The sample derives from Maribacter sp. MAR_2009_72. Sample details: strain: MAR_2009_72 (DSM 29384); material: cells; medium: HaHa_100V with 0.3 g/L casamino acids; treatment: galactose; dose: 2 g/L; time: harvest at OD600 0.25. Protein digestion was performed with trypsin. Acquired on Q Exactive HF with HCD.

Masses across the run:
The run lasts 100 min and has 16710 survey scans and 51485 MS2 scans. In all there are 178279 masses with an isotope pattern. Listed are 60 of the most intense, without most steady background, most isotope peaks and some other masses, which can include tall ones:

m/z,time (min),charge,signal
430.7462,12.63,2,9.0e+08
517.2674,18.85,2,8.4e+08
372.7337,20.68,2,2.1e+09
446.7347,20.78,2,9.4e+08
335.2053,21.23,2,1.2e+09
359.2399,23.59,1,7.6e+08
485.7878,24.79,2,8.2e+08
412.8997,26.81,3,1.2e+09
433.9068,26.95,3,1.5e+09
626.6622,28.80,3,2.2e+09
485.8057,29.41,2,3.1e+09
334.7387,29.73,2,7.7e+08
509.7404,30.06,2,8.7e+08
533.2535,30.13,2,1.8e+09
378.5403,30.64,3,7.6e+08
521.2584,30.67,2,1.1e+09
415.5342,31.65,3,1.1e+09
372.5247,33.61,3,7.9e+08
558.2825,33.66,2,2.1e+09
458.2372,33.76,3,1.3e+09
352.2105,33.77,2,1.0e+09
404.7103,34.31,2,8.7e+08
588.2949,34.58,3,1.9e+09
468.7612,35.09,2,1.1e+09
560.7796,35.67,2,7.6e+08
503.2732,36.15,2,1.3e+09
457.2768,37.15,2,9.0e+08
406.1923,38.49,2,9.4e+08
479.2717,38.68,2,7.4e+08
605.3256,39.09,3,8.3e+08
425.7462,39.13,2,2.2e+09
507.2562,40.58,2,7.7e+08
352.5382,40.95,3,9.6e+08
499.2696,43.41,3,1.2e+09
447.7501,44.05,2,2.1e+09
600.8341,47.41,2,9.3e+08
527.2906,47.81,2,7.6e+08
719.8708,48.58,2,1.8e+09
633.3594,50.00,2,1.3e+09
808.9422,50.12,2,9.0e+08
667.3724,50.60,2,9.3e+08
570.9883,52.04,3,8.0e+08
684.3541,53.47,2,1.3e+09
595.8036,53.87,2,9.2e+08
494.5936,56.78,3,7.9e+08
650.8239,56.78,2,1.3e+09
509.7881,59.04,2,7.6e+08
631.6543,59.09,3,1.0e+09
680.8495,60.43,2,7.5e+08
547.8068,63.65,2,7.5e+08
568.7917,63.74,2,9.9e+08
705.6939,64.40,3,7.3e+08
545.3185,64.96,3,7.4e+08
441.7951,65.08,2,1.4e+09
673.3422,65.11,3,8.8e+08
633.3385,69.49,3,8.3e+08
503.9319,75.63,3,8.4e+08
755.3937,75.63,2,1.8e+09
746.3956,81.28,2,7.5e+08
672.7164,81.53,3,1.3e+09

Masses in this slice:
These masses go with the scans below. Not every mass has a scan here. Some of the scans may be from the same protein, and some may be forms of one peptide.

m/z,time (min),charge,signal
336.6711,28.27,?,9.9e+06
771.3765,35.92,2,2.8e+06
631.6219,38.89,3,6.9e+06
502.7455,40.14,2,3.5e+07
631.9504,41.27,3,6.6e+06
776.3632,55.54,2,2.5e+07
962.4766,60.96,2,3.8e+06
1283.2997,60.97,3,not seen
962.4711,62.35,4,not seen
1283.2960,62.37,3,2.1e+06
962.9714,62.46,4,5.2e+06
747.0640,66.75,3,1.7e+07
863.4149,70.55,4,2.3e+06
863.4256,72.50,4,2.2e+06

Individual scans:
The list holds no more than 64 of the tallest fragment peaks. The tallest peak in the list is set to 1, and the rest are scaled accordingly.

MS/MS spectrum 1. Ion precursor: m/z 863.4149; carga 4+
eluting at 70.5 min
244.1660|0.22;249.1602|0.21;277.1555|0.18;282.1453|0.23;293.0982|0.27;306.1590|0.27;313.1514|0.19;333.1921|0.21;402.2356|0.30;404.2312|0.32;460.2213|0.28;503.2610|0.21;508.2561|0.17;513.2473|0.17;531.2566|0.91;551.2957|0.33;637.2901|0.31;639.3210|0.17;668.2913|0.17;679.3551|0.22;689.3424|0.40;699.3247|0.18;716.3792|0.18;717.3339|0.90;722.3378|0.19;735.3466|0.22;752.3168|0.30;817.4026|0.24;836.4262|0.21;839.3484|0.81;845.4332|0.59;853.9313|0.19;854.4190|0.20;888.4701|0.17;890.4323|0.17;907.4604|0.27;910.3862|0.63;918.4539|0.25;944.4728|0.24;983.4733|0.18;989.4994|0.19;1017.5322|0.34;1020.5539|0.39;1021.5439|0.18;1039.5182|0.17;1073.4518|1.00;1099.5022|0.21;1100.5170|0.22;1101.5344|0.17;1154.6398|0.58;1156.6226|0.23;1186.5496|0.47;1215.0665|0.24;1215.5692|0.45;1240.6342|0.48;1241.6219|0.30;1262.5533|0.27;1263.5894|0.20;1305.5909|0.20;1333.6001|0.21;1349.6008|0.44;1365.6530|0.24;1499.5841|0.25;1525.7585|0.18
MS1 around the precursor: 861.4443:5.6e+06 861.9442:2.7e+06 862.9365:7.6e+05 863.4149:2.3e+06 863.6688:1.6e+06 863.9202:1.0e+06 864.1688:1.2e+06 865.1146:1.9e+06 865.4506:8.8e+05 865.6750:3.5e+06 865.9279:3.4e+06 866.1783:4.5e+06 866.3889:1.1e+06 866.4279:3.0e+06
Putative peptide: VSPTTYATSITENELKDHLYIYASDEFEGR via the M+1 peak
Confidence in the match: likely, 65%
Also possible: VSPTTYATSITEN[Deamidated]ELKDHLYIYASDEFEGR, unlikely, 25%
A deamidated peptide is hard to tell from a heavier isotope of the unmodified one.
Ions assigned, assuming the first:
y4	508.2561
y5	637.2901
y6	752.3168
y7	839.3484
b9-18	890.4323
y8	910.3862
y9	1073.4518
y10	1186.5496
y20(2+)	1215.0665
y20(2+)+i	1215.5692
y11	1349.6008
b13	1365.6530

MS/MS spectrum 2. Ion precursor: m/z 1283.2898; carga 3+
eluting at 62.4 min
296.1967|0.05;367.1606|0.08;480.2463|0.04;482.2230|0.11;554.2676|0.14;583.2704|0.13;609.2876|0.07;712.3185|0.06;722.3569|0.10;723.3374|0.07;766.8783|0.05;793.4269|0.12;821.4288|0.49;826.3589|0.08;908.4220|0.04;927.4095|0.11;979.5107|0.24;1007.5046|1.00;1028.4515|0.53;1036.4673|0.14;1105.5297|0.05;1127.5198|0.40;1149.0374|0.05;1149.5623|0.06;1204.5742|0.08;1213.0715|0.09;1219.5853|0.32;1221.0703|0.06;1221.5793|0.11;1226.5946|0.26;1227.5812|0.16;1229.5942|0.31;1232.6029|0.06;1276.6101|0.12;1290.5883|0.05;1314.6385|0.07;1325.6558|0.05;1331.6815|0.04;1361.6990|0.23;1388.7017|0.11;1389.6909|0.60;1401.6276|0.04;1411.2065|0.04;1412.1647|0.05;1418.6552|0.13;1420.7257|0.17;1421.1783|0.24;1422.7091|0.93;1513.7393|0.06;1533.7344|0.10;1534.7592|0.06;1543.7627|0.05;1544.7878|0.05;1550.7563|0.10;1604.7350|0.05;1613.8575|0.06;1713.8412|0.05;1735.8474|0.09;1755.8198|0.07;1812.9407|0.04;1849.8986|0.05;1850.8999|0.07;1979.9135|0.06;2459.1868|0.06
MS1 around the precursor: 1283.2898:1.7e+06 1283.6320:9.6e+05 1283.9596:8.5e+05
Putative peptide: GRPNEPAVWPN[Deamidated]GLPGPDIENGQQPVVVTTNETGYDK via the M+1 peak
Confidence in the match: probable, 90%
Also possible: n/a
Ions assigned:
internal-PVV	296.1967
internal-PGPD	367.1606
internal-PN[Deamidated]GLP	480.2463
y4	482.2230
b5	554.2676
y5	583.2704
internal-PGPDIE	609.2876
y6	712.3185
b7	722.3569
y14-18(2+)	766.8783
a8	793.4269
b8	821.4288
y7	826.3589
y8	927.4095
a9	979.5107
b9	1007.5046
y9	1028.4515
y10	1127.5198
b22(2+)	1149.0374
b23-17(2+)	1204.5742
b23(2+)	1213.0715
b11	1219.5853
y23-17(2+)	1221.0703
y23-17(2+)+i	1221.5793
y11	1226.5946
y23(2+)	1229.5942
b12	1276.6101
y25(2+)	1314.6385
y12	1325.6558
a13	1361.6990
b13	1389.6909
y27-17(2+)	1412.1647
y13	1422.7091
y28(2+)	1513.7393
y14-17	1533.7344
b15	1543.7627
y14	1550.7563
y16	1735.8474
b17	1755.8198
y17	1849.8986
b35(2+)	1850.8999

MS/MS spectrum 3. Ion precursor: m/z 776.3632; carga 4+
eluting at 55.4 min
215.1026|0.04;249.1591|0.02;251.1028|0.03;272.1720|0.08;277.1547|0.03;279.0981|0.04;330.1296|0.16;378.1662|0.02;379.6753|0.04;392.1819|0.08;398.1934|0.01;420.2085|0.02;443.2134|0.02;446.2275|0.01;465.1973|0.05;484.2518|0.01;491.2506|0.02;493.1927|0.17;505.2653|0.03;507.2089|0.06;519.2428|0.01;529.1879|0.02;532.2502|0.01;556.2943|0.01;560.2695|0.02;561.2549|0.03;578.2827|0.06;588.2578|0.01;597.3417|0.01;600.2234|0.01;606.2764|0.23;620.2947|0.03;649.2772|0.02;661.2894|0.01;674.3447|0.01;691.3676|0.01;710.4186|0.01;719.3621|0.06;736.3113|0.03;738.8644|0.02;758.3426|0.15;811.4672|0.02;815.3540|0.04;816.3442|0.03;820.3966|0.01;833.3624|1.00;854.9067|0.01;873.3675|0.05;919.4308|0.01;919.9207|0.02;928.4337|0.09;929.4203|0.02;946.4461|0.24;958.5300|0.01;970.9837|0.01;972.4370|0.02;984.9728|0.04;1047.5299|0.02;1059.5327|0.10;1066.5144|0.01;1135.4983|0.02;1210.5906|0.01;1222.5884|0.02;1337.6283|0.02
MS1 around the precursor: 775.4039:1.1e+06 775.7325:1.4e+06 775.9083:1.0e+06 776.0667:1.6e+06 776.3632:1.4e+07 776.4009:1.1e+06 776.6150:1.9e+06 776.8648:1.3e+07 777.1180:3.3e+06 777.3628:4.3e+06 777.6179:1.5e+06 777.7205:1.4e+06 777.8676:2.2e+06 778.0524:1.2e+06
Putative peptide: unidentified

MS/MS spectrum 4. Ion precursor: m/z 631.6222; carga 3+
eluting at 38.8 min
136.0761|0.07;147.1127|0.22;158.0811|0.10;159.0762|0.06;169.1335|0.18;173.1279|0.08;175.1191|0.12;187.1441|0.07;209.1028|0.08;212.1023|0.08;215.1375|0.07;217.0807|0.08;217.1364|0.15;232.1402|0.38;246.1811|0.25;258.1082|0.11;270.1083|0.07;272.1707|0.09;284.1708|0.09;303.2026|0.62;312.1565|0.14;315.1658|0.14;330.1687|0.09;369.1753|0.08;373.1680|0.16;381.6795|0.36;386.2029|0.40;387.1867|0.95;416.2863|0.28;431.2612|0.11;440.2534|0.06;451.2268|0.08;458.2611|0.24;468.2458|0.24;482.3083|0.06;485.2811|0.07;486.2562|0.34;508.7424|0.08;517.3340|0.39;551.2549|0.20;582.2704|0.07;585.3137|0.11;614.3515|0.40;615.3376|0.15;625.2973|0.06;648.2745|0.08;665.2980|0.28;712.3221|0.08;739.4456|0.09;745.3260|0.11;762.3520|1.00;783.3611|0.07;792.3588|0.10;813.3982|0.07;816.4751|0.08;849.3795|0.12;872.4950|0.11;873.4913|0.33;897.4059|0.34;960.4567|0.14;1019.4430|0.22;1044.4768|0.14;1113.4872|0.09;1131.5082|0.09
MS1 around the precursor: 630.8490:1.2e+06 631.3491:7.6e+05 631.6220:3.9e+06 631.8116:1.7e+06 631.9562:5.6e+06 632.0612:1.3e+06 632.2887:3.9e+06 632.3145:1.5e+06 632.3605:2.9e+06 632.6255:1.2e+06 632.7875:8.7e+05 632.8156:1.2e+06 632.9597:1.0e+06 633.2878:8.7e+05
Putative peptide: ASELSHSANFSPNGFDGR
Confidence in the match: confident, 99%
Also possible: n/a
Ions assigned:
b2	159.0762
y1	175.1191
y2	232.1402
b3-18	270.1083
y7-17(2+)	373.1680
y7(2+)	381.6795
y5	551.2549
y11-18(2+)	582.2704
b6	625.2973
y6-17	648.2745
y6	665.2980
b7	712.3221
y7-17	745.3260
y7	762.3520
b8	783.3611
y8	849.3795
b9	897.4059
b10	1044.4768
b11-18	1113.4872
b11	1131.5082

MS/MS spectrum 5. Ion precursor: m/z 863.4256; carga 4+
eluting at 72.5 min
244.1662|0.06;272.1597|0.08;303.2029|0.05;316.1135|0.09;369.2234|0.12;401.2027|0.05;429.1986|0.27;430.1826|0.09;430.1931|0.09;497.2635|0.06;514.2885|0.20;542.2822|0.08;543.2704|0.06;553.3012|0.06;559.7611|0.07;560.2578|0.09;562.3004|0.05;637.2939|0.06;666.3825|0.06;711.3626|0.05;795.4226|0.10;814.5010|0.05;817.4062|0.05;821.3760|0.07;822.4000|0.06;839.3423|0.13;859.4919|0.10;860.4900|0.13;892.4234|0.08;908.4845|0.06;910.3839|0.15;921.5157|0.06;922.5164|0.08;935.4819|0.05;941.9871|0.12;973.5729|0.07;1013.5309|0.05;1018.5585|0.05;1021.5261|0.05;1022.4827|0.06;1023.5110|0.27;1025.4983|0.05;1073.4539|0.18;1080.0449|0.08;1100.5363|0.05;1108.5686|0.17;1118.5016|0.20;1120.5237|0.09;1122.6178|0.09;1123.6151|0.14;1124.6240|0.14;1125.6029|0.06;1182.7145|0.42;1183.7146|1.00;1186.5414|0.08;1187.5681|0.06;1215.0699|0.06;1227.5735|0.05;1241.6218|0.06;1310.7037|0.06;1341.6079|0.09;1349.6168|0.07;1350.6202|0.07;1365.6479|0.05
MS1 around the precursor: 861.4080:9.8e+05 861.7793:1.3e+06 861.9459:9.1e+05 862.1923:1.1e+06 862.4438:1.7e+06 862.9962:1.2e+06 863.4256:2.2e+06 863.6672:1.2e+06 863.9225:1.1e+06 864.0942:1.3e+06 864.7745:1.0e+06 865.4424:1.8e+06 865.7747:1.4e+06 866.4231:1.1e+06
Putative peptide: VSPTTYATSITENELKDHLYIYASDEFEGR via the M+1 peak
Confidence in the match: probable, 90%
Also possible: n/a
Ions assigned:
y5	637.2939
y7	839.3423
y8	910.3839
b10	1021.5261
y26(3+)	1022.4827
y9	1073.4539
y10	1186.5414
y20(2+)	1215.0699
y11	1349.6168
y11+i	1350.6202
b13	1365.6479

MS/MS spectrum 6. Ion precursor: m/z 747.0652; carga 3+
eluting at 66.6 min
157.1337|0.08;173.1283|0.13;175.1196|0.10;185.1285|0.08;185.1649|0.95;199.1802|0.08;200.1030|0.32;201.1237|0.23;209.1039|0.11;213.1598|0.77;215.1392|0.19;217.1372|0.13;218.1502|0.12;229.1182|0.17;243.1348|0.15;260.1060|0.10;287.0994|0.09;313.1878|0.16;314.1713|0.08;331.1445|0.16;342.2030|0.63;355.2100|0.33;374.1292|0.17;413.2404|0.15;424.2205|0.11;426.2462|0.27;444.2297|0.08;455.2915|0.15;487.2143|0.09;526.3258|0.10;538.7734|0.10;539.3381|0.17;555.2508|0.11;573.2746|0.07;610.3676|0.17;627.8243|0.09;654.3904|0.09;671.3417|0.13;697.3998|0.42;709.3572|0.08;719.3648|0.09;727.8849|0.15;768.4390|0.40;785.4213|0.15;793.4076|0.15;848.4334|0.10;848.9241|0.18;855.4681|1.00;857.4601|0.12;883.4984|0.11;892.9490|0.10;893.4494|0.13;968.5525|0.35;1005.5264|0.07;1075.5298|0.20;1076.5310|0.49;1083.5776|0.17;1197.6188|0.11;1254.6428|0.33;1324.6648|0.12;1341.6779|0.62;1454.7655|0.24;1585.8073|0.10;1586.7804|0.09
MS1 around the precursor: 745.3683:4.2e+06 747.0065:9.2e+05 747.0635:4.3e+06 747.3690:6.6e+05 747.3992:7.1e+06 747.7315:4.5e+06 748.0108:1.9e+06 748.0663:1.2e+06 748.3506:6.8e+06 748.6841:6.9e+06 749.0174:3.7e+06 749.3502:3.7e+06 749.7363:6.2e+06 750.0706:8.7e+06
Putative peptide: IVELAQMLSGNDLSASALAHAK
Confidence in the match: confident, 99%
Also possible: n/a
Ions assigned:
internal-LA-28	157.1337
internal-LA	185.1285
a2	185.1649
internal-AQ	200.1030
y2-17	201.1237
internal-AH	209.1039
b2	213.1598
internal-EL-28	215.1392
y2	218.1502
internal-VE	229.1182
internal-EL	243.1348
internal-QM	260.1060
internal-GND	287.0994
internal-LAQ	313.1878
internal-ELA	314.1713
internal-AQM	331.1445
b3	342.2030
y3	355.2100
internal-SGND	374.1292
internal-VELA	413.2404
y4	426.2462
internal-LAQM	444.2297
b4	455.2915
b5	526.3258
y5	539.3381
y6	610.3676
y13(2+)	627.8243
b6	654.3904
y14(2+)	671.3417
y7	697.3998
y15-17(2+)	719.3648
y15(2+)	727.8849
y8	768.4390
b7	785.4213
y16(2+)	793.4076
y17-18(2+)	848.4334
y17-17(2+)	848.9241
y9	855.4681
y18(2+)	892.9490
y18(2+)+i	893.4494
y10	968.5525
y11	1083.5776
y12	1197.6188
y13	1254.6428
y14-17	1324.6648
y14	1341.6779
y15	1454.7655
y16	1585.8073

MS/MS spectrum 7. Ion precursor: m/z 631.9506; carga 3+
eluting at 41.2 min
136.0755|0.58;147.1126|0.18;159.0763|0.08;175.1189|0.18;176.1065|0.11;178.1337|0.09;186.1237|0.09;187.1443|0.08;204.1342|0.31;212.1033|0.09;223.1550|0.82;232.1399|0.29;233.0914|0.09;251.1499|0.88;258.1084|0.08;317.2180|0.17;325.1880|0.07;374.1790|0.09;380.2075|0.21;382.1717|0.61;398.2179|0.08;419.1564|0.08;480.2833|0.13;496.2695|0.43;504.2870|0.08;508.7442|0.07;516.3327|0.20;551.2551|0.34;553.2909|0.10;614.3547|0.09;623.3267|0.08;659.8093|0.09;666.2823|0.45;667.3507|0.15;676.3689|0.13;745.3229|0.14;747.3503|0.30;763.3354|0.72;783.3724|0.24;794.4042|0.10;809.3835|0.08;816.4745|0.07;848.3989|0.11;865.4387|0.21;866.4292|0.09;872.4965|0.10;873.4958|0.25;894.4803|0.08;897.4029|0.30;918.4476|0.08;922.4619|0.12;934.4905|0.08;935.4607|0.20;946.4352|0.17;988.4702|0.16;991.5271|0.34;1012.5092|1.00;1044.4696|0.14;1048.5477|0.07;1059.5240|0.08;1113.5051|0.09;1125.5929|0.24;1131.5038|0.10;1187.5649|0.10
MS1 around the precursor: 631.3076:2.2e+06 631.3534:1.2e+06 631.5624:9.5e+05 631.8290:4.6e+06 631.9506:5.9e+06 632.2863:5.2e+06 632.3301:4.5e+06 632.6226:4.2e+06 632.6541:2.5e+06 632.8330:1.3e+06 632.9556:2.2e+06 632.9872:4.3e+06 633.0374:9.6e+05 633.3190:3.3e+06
Compared with scan 4, the neutral mass is about 0.99 Da heavier. Recurring here: scan 4's b2, b9, b10, b11, y1, y2 and y5. Shifted by that mass, divided by the ion's charge: scan 4's y6 to 666.2823, y7 to 763.3354, y7(2+) to 382.1717.
Putative peptide: ASELSHSANFSPN[Deamidated]GFDGR
Confidence in the match: confident, 99%
Also possible: n/a
Ions assigned:
b2	159.0763
y1	175.1189
y2	232.1399
y7(2+)	382.1717
y5	551.2551
y6	666.2823
y7-18	745.3229
y7	763.3354
b9	897.4029
b10	1044.4696
b11	1131.5038

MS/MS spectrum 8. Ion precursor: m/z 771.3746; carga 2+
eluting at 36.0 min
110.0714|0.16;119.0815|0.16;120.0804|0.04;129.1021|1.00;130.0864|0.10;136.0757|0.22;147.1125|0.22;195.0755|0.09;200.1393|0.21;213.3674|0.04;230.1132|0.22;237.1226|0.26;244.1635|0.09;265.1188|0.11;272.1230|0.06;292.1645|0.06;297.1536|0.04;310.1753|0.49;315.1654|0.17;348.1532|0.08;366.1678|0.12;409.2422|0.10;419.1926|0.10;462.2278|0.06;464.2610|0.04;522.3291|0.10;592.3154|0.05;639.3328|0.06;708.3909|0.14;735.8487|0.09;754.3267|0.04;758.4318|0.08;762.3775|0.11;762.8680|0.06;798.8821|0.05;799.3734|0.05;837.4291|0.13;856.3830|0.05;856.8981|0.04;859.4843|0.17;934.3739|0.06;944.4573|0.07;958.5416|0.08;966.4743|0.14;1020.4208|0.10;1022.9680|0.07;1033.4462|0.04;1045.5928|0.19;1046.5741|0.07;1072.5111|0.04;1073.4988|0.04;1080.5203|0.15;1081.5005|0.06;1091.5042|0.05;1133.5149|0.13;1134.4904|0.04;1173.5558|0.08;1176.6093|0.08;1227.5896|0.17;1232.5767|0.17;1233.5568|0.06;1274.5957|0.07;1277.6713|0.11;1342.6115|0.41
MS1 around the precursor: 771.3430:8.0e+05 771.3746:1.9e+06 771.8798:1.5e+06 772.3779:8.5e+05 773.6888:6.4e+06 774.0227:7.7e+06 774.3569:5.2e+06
Putative peptide: AKDFNEEGELVYK
Confidence in the match: confident, 99%
Also possible: n/a
Ions assigned:
imm(F)	120.0804
y1-18	129.1021
y1-17	130.0864
imm(Y)	136.0757
y1	147.1125
b2	200.1393
y2-18	292.1645
b3-18	297.1536
y2	310.1753
b3	315.1654
y3	409.2422
b4	462.2278
y4	522.3291
y6	708.3909
y12(2+)	735.8487
parent-18(2+)	762.3775
parent-17(2+)	762.8680
y7	837.4291
y8	966.4743
b9	1020.4208
y9	1080.5203
b10	1133.5149
y10	1227.5896
b11	1232.5767
y11	1342.6115
Apparently also in the isolation window: TYTMSVTGELSKPK (2+), giving y2 244.1635, b2 265.1188, b3 366.1678, y8 859.4843, y10 1045.5928, y12 1277.6713

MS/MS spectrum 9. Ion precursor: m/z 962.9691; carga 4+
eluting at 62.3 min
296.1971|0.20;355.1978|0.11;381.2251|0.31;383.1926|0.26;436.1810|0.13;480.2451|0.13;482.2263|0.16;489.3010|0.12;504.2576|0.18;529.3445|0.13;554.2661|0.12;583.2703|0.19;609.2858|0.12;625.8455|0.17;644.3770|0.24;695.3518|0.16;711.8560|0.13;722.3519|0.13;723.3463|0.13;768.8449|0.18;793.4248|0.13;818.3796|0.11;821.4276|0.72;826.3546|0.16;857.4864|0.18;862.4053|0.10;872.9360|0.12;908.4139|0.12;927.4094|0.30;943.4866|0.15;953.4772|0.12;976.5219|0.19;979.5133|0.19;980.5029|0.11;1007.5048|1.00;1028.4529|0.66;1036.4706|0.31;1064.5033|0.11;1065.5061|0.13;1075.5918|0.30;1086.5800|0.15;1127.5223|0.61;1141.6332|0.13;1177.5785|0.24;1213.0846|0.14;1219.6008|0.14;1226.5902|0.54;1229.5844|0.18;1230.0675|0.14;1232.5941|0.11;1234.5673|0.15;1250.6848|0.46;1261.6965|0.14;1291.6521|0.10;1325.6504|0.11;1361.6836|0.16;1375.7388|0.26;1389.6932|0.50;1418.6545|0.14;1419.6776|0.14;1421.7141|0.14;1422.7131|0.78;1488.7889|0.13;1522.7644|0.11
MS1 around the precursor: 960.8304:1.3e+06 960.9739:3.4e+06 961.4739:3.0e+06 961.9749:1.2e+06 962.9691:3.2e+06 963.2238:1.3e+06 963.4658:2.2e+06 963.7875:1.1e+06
Putative peptide: GRPNEPAVWPN[Deamidated]GLPGPDIENGQQPVVVTTNETGYDK via the M+2 peak
Confidence in the match: probable, 90%
Also possible: n/a
Ions assigned:
internal-PVV	296.1971
internal-PN[Deamidated]GL	383.1926
internal-PN[Deamidated]GLP	480.2451
y4	482.2263
b9(2+)	504.2576
b5	554.2661
y5	583.2703
internal-PGPDIE	609.2858
b13(2+)	695.3518
y13(2+)	711.8560
b7	722.3519
b8	821.4276
y7	826.3546
y8	927.4094
a9	979.5133
b9	1007.5048
y9	1028.4529
y10	1127.5223
b23(2+)	1213.0846
b11	1219.6008
y11	1226.5902
y23(2+)	1229.5844
y12	1325.6504
b13	1389.6932
y13	1422.7131

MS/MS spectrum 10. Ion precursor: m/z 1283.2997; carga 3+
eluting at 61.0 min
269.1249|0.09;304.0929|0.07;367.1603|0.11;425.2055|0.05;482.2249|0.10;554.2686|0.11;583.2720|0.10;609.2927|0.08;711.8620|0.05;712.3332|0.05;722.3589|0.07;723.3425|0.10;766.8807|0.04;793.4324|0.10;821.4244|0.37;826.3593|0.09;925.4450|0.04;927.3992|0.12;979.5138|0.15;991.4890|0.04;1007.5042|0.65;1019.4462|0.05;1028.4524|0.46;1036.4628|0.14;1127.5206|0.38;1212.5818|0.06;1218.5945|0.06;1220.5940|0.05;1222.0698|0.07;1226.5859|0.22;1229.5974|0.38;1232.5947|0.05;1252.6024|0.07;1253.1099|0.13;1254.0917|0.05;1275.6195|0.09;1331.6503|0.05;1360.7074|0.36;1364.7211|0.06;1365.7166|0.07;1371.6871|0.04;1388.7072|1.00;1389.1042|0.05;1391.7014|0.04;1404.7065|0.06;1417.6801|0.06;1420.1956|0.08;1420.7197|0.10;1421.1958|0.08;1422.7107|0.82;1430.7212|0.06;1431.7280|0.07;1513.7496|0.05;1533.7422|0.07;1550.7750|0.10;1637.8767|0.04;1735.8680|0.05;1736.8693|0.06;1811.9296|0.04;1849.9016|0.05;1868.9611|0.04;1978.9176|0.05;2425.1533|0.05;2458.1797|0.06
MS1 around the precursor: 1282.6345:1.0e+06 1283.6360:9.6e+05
Putative peptide: GRPNEPAVWPNGLPGPDIENGQQPVVVTTNETGYDK via the M+2 peak
Confidence in the match: confident, 99%
Also possible: n/a
Ions assigned:
b5-17(2+)	269.1249
internal-PGPD	367.1603
y3	425.2055
y4	482.2249
b5	554.2686
y5	583.2720
y13(2+)	711.8620
b7	722.3589
y14-18(2+)	766.8807
a8	793.4324
b8	821.4244
y7	826.3593
y17(2+)	925.4450
y8	927.3992
a9	979.5138
b9	1007.5042
y9	1028.4524
y10	1127.5206
b23(2+)	1212.5818
b11	1218.5945
y23-18(2+)	1220.5940
y11	1226.5859
y23(2+)	1229.5974
b24-17(2+)	1252.6024
b24-17(2+)+i	1253.1099
b12	1275.6195
a13	1360.7074
y26(2+)	1371.6871
b13	1388.7072
y13-18	1404.7065
y27(2+)	1420.1956
y13	1422.7107
y14-17	1533.7422
y14	1550.7750
y16	1735.8680
b17-18	1736.8693
y17	1849.9016
y18	1978.9176
y23	2458.1797

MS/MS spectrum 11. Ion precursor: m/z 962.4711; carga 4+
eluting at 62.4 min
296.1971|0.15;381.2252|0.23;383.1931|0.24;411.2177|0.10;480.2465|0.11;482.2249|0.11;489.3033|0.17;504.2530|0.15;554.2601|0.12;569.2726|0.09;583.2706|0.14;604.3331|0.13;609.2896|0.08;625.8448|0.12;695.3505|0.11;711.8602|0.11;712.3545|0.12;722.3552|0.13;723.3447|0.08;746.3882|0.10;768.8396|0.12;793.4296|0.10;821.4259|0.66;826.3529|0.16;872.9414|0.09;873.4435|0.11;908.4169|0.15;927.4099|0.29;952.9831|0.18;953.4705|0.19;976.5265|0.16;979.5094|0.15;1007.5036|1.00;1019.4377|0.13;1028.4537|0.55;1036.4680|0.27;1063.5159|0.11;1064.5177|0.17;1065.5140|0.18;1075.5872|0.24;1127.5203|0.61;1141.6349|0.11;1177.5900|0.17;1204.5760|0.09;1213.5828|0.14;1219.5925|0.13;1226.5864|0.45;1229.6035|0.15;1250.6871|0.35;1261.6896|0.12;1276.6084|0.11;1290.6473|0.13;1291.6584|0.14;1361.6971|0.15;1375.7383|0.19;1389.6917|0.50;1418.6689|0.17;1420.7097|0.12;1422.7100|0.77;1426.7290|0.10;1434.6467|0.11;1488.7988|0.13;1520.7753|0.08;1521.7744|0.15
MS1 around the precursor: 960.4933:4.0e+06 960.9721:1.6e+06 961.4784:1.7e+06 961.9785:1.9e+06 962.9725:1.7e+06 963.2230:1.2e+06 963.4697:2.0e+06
Putative peptide: GRPNEPAVWPN[Deamidated]GLPGPDIENGQQPVVVTTNETGYDK
Confidence in the match: probable, 85%
Also possible: n/a
Ions assigned:
internal-PVV	296.1971
internal-PN[Deamidated]GL	383.1931
b8(2+)	411.2177
internal-PN[Deamidated]GLP	480.2465
y4	482.2249
b9(2+)	504.2530
b5	554.2601
y5	583.2706
internal-PGPDIE	609.2896
b13(2+)	695.3505
y13(2+)	711.8602
b7	722.3552
a8	793.4296
b8	821.4259
y7	826.3529
y8	927.4099
a9	979.5094
b9	1007.5036
y9	1028.4537
y10	1127.5203
b23-17(2+)	1204.5760
b11	1219.5925
y11	1226.5864
y23(2+)	1229.6035
b12	1276.6084
a13	1361.6971
b13	1389.6917
y13	1422.7100

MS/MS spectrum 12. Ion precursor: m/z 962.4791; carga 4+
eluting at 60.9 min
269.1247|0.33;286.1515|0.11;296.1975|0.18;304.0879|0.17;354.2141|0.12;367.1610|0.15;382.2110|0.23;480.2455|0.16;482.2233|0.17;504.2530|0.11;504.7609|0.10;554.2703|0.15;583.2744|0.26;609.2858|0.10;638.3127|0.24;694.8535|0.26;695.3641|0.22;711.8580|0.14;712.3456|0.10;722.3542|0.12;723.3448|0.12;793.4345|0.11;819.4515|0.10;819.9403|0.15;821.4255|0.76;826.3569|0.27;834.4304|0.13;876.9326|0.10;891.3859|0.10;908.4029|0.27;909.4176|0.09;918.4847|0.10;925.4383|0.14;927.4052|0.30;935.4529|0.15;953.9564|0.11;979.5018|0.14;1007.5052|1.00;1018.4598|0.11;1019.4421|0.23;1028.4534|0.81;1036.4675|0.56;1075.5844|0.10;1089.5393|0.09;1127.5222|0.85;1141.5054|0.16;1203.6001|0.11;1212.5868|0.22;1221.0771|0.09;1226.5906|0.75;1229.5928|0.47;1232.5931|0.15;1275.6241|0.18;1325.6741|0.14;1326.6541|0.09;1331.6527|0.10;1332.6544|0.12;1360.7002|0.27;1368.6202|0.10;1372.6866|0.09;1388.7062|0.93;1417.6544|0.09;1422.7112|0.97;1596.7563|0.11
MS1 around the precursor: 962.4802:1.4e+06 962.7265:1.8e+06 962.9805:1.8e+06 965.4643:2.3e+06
Putative peptide: GRPNEPAVWPNGLPGPDIENGQQPVVVTTNETGYDK via the M+1 peak
Confidence in the match: probable, 90%
Also possible: n/a
Ions assigned:
b5-17(2+)	269.1247
internal-PVV	296.1975
internal-PGPD	367.1610
internal-PNGL	382.2110
internal-PGPDI	480.2455
y4	482.2233
b9(2+)	504.2530
b5	554.2703
y5	583.2744
internal-PGPDIE	609.2858
b12(2+)	638.3127
b13(2+)	694.8535
y13(2+)	711.8580
b7	722.3542
a8	793.4345
b8	821.4255
y7	826.3569
y8	927.4052
b9	1007.5052
y9	1028.4534
y10	1127.5222
b23(2+)	1212.5868
y23-17(2+)	1221.0771
y11	1226.5906
y23(2+)	1229.5928
b12	1275.6241
b13	1388.7062
y13	1422.7112

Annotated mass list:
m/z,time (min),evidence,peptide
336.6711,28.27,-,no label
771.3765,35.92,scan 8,AKDFNEEGELVYK
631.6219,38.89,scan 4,ASELSHSANFSPNGFDGR
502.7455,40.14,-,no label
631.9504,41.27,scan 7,ASELSHSANFSPN[Deamidated]GFDGR
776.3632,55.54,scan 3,no label
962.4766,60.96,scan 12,GRPNEPAVWPNGLPGPDIENGQQPVVVTTNETGYDK via the M+1 peak
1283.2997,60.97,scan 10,GRPNEPAVWPNGLPGPDIENGQQPVVVTTNETGYDK via the M+2 peak
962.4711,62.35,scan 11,GRPNEPAVWPN[Deamidated]GLPGPDIENGQQPVVVTTNETGYDK
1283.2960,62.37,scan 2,GRPNEPAVWPN[Deamidated]GLPGPDIENGQQPVVVTTNETGYDK via the M+1 peak
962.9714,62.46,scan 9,GRPNEPAVWPN[Deamidated]GLPGPDIENGQQPVVVTTNETGYDK via the M+2 peak
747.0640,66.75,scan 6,IVELAQMLSGNDLSASALAHAK
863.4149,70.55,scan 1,VSPTTYATSITENELKDHLYIYASDEFEGR via the M+1 peak (uncertain)
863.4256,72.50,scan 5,VSPTTYATSITENELKDHLYIYASDEFEGR via the M+1 peak